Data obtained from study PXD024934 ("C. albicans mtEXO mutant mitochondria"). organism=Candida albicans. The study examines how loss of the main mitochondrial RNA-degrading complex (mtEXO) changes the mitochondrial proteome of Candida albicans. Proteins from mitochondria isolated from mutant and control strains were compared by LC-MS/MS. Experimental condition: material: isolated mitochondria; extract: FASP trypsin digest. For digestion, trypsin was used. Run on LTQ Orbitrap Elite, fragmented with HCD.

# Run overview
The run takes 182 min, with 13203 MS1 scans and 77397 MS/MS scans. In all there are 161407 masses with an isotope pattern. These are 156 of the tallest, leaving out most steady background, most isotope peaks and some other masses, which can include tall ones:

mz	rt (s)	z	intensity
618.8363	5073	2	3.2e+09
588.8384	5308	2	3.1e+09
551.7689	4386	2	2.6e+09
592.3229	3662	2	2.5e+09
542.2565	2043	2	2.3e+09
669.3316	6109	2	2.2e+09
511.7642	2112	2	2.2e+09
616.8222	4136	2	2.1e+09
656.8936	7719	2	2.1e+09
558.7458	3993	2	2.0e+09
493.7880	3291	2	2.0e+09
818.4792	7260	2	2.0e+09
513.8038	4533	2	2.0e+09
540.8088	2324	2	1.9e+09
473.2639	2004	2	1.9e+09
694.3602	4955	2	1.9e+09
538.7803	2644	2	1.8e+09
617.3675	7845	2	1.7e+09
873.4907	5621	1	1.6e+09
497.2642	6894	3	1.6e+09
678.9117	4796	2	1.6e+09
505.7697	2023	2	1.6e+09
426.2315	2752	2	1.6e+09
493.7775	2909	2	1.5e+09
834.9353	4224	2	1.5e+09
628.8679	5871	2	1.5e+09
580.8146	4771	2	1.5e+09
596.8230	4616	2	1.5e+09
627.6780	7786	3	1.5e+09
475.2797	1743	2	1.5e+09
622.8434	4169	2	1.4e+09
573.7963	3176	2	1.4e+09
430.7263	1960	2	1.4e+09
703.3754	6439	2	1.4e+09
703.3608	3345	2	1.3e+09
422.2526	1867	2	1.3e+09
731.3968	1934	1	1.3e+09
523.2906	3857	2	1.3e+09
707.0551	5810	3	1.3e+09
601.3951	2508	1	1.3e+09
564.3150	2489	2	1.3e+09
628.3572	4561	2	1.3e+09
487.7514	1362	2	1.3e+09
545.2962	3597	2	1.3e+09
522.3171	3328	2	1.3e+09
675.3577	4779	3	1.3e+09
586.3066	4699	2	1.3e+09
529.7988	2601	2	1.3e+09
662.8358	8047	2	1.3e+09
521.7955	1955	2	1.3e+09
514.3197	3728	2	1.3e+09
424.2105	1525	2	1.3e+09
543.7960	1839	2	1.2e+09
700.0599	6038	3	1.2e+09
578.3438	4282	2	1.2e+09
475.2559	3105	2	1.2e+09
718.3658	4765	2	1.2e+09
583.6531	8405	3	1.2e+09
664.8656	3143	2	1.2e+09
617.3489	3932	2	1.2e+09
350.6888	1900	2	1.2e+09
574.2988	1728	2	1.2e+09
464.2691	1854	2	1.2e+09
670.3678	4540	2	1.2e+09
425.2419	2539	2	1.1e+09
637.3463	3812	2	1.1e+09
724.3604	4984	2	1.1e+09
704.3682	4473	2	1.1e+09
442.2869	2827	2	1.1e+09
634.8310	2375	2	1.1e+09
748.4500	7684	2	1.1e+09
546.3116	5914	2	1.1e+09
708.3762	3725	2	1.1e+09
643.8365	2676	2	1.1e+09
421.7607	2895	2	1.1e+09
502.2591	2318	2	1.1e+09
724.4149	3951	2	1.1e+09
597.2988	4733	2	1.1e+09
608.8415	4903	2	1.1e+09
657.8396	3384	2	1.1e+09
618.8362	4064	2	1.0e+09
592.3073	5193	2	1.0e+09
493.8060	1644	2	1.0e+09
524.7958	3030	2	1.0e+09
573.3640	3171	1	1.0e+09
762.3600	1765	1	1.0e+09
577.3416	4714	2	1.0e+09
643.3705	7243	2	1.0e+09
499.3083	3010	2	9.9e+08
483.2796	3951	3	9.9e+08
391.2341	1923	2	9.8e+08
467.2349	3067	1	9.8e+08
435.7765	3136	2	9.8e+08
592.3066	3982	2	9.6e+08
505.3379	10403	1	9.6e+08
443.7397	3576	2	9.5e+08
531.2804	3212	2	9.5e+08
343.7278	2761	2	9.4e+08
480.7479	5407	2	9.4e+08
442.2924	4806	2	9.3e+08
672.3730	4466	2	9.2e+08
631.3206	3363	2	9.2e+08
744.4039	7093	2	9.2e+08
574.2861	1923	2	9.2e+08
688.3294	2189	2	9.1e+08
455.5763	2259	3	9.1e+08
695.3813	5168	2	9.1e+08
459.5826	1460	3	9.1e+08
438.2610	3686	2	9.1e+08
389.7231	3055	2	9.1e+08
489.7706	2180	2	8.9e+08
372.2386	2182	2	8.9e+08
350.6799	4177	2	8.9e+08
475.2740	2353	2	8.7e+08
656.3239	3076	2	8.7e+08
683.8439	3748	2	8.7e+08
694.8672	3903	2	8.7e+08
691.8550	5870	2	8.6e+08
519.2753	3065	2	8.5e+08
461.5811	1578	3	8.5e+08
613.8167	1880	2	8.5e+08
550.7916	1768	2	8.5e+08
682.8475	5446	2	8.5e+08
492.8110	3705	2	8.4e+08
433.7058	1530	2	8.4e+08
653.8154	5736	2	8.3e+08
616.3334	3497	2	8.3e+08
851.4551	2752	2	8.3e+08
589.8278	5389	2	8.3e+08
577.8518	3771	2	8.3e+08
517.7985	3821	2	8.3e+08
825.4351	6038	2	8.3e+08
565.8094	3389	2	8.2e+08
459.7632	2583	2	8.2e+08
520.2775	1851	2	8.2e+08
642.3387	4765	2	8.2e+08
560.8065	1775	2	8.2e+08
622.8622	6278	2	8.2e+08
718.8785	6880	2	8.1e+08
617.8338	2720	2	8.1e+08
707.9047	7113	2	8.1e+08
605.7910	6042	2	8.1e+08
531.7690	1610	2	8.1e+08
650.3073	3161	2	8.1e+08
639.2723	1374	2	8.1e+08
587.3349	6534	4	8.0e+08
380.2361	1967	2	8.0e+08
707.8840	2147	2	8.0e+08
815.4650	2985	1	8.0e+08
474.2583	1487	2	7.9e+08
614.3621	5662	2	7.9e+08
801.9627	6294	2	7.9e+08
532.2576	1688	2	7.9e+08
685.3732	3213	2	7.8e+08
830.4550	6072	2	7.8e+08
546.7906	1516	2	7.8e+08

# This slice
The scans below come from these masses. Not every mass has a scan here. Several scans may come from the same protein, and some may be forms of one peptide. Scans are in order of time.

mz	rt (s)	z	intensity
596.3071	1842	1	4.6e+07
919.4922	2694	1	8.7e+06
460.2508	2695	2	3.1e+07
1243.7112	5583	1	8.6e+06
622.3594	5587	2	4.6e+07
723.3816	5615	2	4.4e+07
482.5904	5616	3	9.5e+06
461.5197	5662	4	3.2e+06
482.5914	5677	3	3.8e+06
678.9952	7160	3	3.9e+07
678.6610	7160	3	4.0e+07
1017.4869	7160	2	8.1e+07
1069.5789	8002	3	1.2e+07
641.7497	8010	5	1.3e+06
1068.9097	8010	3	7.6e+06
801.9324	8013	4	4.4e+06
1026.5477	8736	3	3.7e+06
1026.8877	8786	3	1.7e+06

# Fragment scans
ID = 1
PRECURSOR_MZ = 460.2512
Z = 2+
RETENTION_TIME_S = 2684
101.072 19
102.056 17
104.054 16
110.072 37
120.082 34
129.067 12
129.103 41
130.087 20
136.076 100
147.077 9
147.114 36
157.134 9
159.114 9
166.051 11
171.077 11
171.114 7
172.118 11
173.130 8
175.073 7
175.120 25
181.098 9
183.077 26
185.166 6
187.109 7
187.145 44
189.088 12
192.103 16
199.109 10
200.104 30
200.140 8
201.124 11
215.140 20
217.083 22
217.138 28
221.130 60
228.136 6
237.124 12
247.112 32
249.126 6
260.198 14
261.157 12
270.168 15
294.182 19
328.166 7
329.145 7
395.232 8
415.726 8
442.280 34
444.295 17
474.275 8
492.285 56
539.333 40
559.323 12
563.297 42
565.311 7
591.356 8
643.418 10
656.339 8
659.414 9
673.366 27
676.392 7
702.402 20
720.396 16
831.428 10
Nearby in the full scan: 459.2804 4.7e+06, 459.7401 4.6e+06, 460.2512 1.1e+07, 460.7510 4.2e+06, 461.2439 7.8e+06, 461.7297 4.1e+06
Possible sequences: {"AQEVPTFK": "99%"}
Source protein: GTP-binding nuclear protein (GSP1, Q59P43)
Explained peaks:
101.072  Imm-Q
102.056  Imm-E
120.082  Imm-F
129.103  y1-H2O
130.087  y1-NH3
147.114  y1
183.077  b2-NH3
200.104  b2
294.182  y2
329.145  b3
395.232  y3
415.726  y7-H2O++
474.275  y4-H2O
492.285  y4
591.356  y5
720.396  y6
831.428  y7-NH3

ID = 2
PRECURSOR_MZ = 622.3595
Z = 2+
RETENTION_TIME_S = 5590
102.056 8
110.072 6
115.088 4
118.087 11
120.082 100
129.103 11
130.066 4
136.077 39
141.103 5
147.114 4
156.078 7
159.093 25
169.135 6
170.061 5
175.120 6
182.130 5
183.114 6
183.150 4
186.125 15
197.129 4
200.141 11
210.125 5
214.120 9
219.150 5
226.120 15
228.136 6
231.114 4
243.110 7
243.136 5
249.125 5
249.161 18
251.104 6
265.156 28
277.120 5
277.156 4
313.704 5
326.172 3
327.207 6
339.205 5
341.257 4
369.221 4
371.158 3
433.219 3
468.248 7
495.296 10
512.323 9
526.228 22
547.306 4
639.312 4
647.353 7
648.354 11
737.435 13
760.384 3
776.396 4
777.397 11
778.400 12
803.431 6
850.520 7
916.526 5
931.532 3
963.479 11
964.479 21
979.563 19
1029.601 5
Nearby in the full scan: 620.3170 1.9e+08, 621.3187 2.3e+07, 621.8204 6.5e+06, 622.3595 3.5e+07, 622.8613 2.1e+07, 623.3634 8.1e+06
Possible sequences: {"KLVGNPQLEFV": "99%"}
Source protein: GTP-binding nuclear protein (GSP1, Q59P43)
Explained peaks:
102.056  Imm-E
118.087  y1
120.082  Imm-F
265.156  y2
339.205  internal PQL
341.257  b3
369.221  b7++
468.248  internal PQLE
495.296  b5-NH3
512.323  b5
737.435  b7
850.520  b8
979.563  b9

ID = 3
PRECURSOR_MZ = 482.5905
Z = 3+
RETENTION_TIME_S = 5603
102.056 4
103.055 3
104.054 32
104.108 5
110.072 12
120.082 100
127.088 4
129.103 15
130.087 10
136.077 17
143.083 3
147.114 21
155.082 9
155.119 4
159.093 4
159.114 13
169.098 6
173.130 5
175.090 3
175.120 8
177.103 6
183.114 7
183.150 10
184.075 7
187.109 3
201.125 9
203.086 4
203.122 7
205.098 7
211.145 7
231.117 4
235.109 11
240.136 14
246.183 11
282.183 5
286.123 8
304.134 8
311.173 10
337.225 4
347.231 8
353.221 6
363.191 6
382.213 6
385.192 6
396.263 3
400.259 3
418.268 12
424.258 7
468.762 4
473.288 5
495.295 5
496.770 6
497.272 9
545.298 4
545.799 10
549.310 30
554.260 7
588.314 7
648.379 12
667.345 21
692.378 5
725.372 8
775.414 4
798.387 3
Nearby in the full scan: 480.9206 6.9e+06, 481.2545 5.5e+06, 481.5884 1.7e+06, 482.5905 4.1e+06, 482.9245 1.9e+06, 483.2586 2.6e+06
Possible sequences: {"LPAAAAGDMVMATVK": "99%"}
Source protein: Large ribosomal subunit protein uL14 (RPL23A, A0A1D8PPT5)
Explained peaks:
104.054  Imm-M
129.103  y1-H2O
130.087  y1-NH3
147.114  y1
183.150  a2
201.125  y4-NH3++
211.145  b2
240.136  internal PAA
246.183  y2
282.183  b3
286.123  internal MAT-H2O
304.134  internal MAT
311.173  internal PAAA
347.231  y3
353.221  b4
382.213  internal PAAAA
396.263  a5
400.259  y4-H2O
418.268  y4
424.258  b5
495.295  b6
549.310  y5
648.379  y6
667.345  b8
798.387  b9

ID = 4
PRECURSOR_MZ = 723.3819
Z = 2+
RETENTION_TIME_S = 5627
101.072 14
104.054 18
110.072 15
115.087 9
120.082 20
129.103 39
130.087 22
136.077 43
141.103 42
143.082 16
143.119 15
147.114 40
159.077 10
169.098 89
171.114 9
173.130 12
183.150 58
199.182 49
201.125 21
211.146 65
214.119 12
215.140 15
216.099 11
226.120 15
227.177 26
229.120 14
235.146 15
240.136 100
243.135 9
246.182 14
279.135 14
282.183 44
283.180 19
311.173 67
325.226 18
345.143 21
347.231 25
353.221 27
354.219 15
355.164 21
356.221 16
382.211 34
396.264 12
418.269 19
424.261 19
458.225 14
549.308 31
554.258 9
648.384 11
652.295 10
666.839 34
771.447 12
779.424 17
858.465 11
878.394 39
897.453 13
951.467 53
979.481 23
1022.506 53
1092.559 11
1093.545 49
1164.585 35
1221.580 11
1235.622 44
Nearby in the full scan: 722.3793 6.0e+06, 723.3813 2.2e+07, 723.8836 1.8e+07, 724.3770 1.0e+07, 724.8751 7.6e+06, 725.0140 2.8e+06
The same neutral mass as scan 3, at another charge and at about the same time. Recurring here: scan 3's b4, b5, y1, y2, y3, y4, y5 and y6.
Possible sequences: {"LPAAAAGDMVMATVK": "99%"}
Source protein: Large ribosomal subunit protein uL14 (RPL23A, A0A1D8PPT5)
Explained peaks:
104.054  Imm-M
115.087  internal AA-CO
129.103  y1-H2O
130.087  y1-NH3
141.103  internal PA-CO
143.082  internal AA
147.114  y1
169.098  internal PA
173.130  internal TV-CO
183.150  a2
201.125  internal TV
211.146  b2
214.119  internal AAA
240.136  internal PAA
246.182  y2
282.183  b3
311.173  internal PAAA
325.226  a4
347.231  y3
353.221  b4
382.211  internal PAAAA
396.264  a5
418.269  y4
424.261  b5
549.308  y5
648.384  y6
666.839  y14++
779.424  y7
897.453  b10
951.467  y9
1022.506  y10
1093.545  y11
1164.585  y12
1235.622  y13

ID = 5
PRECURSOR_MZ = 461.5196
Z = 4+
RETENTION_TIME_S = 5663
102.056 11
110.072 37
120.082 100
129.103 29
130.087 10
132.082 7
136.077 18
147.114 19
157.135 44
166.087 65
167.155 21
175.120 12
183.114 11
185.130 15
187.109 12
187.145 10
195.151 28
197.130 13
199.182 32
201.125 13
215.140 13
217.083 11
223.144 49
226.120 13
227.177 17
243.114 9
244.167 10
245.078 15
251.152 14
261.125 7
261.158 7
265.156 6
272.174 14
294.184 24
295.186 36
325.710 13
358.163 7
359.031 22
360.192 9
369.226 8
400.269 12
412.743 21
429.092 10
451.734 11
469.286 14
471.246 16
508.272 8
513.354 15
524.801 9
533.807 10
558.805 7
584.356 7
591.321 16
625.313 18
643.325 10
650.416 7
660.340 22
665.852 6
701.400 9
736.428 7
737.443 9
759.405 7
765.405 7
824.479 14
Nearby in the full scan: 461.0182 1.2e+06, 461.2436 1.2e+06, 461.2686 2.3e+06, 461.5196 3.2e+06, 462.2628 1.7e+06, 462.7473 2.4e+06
Possible sequences: unassigned

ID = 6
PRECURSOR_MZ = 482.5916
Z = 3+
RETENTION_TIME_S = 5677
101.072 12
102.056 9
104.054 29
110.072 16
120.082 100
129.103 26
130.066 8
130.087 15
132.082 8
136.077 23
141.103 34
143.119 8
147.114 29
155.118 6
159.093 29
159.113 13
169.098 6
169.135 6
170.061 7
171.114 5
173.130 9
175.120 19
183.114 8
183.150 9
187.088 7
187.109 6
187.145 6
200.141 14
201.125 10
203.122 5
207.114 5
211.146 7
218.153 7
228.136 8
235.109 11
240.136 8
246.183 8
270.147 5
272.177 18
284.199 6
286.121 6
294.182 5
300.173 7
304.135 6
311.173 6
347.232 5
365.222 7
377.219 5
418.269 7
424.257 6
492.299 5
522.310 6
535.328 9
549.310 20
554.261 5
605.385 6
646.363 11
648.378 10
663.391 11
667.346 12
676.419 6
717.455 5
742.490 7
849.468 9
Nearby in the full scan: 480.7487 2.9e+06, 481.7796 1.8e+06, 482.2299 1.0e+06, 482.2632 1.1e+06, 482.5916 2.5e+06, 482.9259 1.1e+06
Same precursor as scan 3. Shared peaks include that scan's b5, b8, y1, y2, y3, y4, y5 and y6.
Possible sequences: {"LPAAAAGDMVMATVK": "99%"}
Source protein: Large ribosomal subunit protein uL14 (RPL23A, A0A1D8PPT5)
Explained peaks:
104.054  Imm-M
129.103  y1-H2O
130.087  y1-NH3
147.114  y1
183.150  a2
201.125  y4-NH3++
211.146  b2
240.136  internal PAA
246.183  y2
286.121  internal MAT-H2O
304.135  internal MAT
311.173  internal PAAA
347.232  y3
418.269  y4
424.257  b5
549.310  y5
648.378  y6
667.346  b8
Likely also present: IWQGLFAK [z=2] - y2 218.153, b2 300.173, y3 365.222, y5 535.328, y6 663.391, y7 849.468

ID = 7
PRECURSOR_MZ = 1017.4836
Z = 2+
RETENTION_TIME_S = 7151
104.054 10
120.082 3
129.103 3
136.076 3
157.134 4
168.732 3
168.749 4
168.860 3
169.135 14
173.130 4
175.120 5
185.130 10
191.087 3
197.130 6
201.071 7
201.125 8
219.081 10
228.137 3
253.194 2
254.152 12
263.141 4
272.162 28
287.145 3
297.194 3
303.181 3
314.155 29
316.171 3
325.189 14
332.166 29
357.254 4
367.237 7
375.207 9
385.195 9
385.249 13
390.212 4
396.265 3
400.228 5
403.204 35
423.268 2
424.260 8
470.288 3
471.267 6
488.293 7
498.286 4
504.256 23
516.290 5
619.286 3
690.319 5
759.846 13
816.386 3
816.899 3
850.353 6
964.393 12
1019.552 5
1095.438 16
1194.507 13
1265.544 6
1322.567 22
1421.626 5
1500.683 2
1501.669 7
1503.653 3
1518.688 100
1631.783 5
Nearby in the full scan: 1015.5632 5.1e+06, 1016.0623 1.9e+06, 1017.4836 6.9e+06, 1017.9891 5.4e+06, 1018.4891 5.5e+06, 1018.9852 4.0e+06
Possible sequences: {"MSLALPVGAVMNC[Carbamidomethyl]ADNSGAR": "99%"}
Source protein: Large ribosomal subunit protein uL14 (RPL23A, A0A1D8PPT5)
Explained peaks:
104.054  Imm-M
157.134  internal LA-CO
169.135  internal PV-CO
173.130  internal SL-CO
175.120  y1
185.130  internal LA
191.087  a2
197.130  internal PV
201.071  b2-H2O
201.125  internal SL
219.081  b2
228.137  internal VGA
254.152  internal PVG
272.162  internal SLA
303.181  y3
314.155  b3-H2O
325.189  internal PVGA
332.166  b3
367.237  internal LPVG
375.207  a4
385.195  b4-H2O
385.249  internal SLAL
390.212  y4
403.204  b4
424.260  internal PVGAV
488.293  a5
504.256  y5
516.290  b5
619.286  y6
690.319  y7
759.846  y15++
816.386  y16++
850.353  y8
964.393  y9
1095.438  y10
1194.507  y11
1265.544  y12
1322.567  y13
1421.626  y14
1500.683  y15-H2O
1501.669  y15-NH3
1518.688  y15
1631.783  y16

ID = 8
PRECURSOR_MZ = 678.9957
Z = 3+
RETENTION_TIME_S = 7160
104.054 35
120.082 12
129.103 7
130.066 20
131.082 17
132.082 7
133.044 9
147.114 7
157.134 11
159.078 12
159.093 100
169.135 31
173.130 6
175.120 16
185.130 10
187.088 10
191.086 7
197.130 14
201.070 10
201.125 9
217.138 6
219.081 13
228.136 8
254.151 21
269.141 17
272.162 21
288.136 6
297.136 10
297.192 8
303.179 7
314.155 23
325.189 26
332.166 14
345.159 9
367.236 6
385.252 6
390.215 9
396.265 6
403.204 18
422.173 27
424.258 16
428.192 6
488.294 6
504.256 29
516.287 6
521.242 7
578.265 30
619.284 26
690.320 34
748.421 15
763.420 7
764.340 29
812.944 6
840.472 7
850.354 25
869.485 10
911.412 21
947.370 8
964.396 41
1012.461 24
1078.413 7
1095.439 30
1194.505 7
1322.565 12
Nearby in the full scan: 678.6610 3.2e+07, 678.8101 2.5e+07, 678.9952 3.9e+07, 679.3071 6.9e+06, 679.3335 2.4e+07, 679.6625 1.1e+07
Possible sequences: {"MSLALPVGAVMNC[Carbamidomethyl]ADNSGAR selected as M+1": "99%"}
Source protein: Large ribosomal subunit protein uL14 (RPL23A, A0A1D8PPT5)
Explained peaks:
104.054  Imm-M
133.044  Imm-C(cam)
175.120  y1
191.086  a2
201.070  b2-H2O
219.081  b2
228.136  internal VGA
254.151  internal PVG
272.162  internal SLA
303.179  y3
314.155  b3-H2O
325.189  internal PVGA
332.166  b3
345.159  internal VMN
367.236  internal LPVG
390.215  y4
403.204  b4
424.258  internal PVGAV
488.294  a5
504.256  y5
516.287  b5
619.284  y6
690.320  y7
840.472  b9
850.354  y8
947.370  y9-NH3
964.396  y9
1078.413  y10-NH3
1095.439  y10
1194.505  y11
1322.565  y13

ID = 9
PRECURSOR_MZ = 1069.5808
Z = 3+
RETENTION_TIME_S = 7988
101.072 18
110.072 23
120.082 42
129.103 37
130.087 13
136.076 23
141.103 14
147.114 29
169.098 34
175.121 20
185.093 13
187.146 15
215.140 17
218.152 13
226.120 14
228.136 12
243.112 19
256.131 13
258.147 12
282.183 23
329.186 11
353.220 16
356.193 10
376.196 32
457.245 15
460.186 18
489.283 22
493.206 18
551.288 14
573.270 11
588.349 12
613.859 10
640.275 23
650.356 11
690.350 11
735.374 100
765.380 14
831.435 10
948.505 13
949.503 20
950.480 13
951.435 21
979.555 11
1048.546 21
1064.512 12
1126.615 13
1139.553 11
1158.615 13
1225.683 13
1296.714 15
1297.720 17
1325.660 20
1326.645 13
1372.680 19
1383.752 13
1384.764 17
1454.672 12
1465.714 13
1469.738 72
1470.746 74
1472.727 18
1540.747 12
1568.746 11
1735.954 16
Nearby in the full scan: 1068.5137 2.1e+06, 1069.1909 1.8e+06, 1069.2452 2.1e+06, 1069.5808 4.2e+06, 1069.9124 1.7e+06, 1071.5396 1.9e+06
Possible sequences: {"KLVGNPQLEFVASPALAPPEVQVDADLMQK selected as M+2": "90%"}
Source protein: GTP-binding nuclear protein (GSP1, Q59P43)
Explained peaks:
120.082  Imm-F
130.087  y1-NH3
147.114  y1
258.147  y2-NH3
735.374  y13++
979.555  b9
1126.615  b10
1225.683  b11
1296.714  b12
1297.720  b12 isotope
1372.680  y12
1383.752  b13
1384.764  b13 isotope
1469.738  y13
1470.746  y13 isotope
1540.747  y14
1735.954  b17

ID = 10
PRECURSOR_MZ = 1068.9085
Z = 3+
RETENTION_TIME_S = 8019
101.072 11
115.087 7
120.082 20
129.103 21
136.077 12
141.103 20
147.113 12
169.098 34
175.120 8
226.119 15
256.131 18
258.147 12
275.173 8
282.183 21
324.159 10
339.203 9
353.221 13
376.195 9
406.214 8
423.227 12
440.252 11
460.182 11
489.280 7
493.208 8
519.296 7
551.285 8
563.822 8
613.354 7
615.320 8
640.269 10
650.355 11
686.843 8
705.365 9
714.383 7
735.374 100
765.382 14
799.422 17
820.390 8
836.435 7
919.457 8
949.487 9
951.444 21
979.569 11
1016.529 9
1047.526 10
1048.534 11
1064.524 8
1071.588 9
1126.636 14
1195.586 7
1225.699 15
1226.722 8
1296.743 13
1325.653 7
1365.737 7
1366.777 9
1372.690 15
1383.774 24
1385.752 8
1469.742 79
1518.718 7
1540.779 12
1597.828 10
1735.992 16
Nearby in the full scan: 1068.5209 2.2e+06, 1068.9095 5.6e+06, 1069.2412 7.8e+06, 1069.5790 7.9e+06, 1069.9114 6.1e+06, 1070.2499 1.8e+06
Possible sequences: {"KLVGNPQLEFVASPALAPPEVQVDADLMQK": "99%"}
Source protein: GTP-binding nuclear protein (GSP1, Q59P43)
Explained peaks:
101.072  Imm-Q
120.082  Imm-F
129.103  y1-H2O
141.103  internal PA-CO
147.113  y1
169.098  internal PA
226.119  internal PQ
256.131  internal ASP
258.147  y2-NH3
275.173  y2
282.183  internal PAL
324.159  internal PPE
339.203  internal PQL
353.221  internal PALA
406.214  y3
423.227  internal PPEV
519.296  y4
551.285  internal PPEVQ
563.822  b10++
613.354  b11++
615.320  internal PQLEF
650.355  internal PPEVQV
686.843  y12++
705.365  y6
714.383  internal PQLEFV
735.374  y13++
820.390  y7
919.457  y8
979.569  b9
1047.526  y9
1048.534  y9 isotope
1126.636  b10
1225.699  b11
1296.743  b12
1372.690  y12
1383.774  b13
1469.742  y13
1540.779  y14
1735.992  b17

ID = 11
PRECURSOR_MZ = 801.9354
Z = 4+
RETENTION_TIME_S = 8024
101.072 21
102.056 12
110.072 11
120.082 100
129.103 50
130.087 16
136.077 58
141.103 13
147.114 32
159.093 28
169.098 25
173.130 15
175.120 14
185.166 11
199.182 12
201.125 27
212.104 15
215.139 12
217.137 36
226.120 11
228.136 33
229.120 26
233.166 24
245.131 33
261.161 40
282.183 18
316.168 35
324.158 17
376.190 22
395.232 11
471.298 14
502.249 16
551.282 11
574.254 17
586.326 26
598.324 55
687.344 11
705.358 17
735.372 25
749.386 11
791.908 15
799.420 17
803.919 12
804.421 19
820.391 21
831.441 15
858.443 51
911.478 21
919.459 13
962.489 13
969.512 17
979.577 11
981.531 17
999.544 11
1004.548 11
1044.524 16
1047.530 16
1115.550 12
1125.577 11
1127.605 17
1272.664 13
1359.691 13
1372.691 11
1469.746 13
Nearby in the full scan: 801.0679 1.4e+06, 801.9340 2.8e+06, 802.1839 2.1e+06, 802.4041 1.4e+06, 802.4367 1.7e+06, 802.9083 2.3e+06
Same neutral mass as scan 10, in a different charge state and at about the same time. Recurring here: that scan's y1, y6, y7, y8, y9, y12, y13 and y13++.
Possible sequences: {"KLVGNPQLEFVASPALAPPEVQVDADLMQK": "90%"}
Source protein: GTP-binding nuclear protein (GSP1, Q59P43)
Explained peaks:
101.072  Imm-Q
102.056  Imm-E
120.082  Imm-F
129.103  y1-H2O
130.087  y1-NH3
147.114  y1
282.183  internal PAL
324.158  internal PPE
376.190  internal EFV
551.282  internal PPEVQ
705.358  y6
735.372  y13++
820.391  y7
911.478  y17++
919.459  y8
1047.530  y9
1372.691  y12
1469.746  y13

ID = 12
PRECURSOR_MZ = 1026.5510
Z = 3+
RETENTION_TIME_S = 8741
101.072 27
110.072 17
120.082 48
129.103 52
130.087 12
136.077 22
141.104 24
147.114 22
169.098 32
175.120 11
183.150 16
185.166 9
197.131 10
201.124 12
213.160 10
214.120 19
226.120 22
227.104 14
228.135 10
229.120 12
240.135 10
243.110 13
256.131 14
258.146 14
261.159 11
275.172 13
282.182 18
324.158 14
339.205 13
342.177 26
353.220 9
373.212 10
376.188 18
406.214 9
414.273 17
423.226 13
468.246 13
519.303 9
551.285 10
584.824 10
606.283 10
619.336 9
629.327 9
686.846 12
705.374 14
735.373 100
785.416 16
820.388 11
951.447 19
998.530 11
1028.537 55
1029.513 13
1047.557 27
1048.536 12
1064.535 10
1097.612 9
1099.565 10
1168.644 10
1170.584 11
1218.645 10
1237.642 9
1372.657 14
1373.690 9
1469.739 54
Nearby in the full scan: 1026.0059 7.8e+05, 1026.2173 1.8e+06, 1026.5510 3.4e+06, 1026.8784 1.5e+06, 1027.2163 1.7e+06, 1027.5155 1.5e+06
Possible sequences: {"LVGNPQLEFVASPALAPPEVQVDADLMQK selected as M+1": "90%"}
Source protein: GTP-binding nuclear protein (GSP1, Q59P43)
Explained peaks:
101.072  Imm-Q
120.082  Imm-F
129.103  y1-H2O
130.087  y1-NH3
147.114  y1
185.166  a2
213.160  b2
256.131  internal ASP
258.146  y2-NH3
275.172  y2
282.182  internal PAL
324.158  internal PPE
339.205  internal PQL
353.220  internal PALA
376.188  internal EFV
406.214  y3
423.226  internal PPEV
468.246  internal PQLE
519.303  y4
551.285  internal PPEVQ
686.846  y12++
705.374  y6
735.373  y13++
820.388  y7
998.530  b9
1029.513  y9-H2O
1097.612  b10
1168.644  b11
1237.642  b12-H2O
1372.657  y12
1469.739  y13

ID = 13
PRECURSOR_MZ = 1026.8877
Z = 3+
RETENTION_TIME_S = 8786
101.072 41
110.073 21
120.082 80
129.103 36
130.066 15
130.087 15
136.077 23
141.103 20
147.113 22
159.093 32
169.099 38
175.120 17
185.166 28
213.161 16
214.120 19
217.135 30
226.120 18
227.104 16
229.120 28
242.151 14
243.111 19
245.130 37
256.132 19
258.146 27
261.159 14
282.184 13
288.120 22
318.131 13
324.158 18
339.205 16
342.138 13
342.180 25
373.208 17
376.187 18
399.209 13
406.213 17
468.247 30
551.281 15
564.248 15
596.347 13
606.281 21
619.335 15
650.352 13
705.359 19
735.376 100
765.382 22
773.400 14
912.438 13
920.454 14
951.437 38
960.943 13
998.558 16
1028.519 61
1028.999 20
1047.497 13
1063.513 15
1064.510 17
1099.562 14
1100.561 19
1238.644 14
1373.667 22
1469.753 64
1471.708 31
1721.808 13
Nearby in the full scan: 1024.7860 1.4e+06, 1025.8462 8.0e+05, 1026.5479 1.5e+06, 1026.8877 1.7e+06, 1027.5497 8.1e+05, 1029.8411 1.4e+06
Possible sequences: {"LVGNPQLEFVASPALAPPEVQVDADLMQK selected as M+2": "40%", "LVGN[Deamidated]PQLEFVASPALAPPEVQVDADLMQK selected as M+1": "5%"}
The 1 Da shift has two readings: isotope or deamidation.
Source protein: GTP-binding nuclear protein (GSP1, Q59P43), if the peptide is right
Explained peaks, taking the likeliest candidate:
101.072  Imm-Q
120.082  Imm-F
129.103  y1-H2O
130.087  y1-NH3
147.113  y1
185.166  a2
213.161  b2
256.132  internal ASP
258.146  y2-NH3
282.184  internal PAL
324.158  internal PPE
339.205  internal PQL
376.187  internal EFV
406.213  y3
468.247  internal PQLE
650.352  internal PPEVQV
705.359  y6
735.376  y13++
1047.497  y9
1238.644  b12-NH3
1469.753  y13

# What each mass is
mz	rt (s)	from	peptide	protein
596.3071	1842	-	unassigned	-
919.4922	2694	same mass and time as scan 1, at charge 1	AQEVPTFK	GSP1
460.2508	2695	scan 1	AQEVPTFK	GSP1
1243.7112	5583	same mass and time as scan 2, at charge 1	KLVGNPQLEFV	GSP1
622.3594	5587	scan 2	KLVGNPQLEFV	GSP1
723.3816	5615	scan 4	LPAAAAGDMVMATVK	RPL23A
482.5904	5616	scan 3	LPAAAAGDMVMATVK	RPL23A
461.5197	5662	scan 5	unassigned	-
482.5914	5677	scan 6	LPAAAAGDMVMATVK	RPL23A
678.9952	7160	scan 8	MSLALPVGAVMNC[Carbamidomethyl]ADNSGAR selected as M+1	RPL23A
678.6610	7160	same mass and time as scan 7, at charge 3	MSLALPVGAVMNC[Carbamidomethyl]ADNSGAR	RPL23A
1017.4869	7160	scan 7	MSLALPVGAVMNC[Carbamidomethyl]ADNSGAR	RPL23A
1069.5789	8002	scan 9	KLVGNPQLEFVASPALAPPEVQVDADLMQK selected as M+2	GSP1
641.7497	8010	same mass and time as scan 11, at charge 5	KLVGNPQLEFVASPALAPPEVQVDADLMQK	GSP1
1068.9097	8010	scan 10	KLVGNPQLEFVASPALAPPEVQVDADLMQK	GSP1
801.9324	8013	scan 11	KLVGNPQLEFVASPALAPPEVQVDADLMQK	GSP1
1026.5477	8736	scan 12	LVGNPQLEFVASPALAPPEVQVDADLMQK selected as M+1	GSP1
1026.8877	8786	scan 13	LVGNPQLEFVASPALAPPEVQVDADLMQK selected as M+2 (only a guess)	GSP1, if the peptide is right

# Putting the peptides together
- Scans 1, 2, 9, 10, 11 and 12: 4 peptides of GTP-binding nuclear protein (GSP1, Q59P43). These scans cover residues 2-9 and 164-193 of its 214 residues. Scan 13 may belong here too.
- Scans 3, 4, 6, 7 and 8: 2 peptides of Large ribosomal subunit protein uL14 (RPL23A, A0A1D8PPT5). These scans cover residues 13-32 and 49-63 of its 137 residues.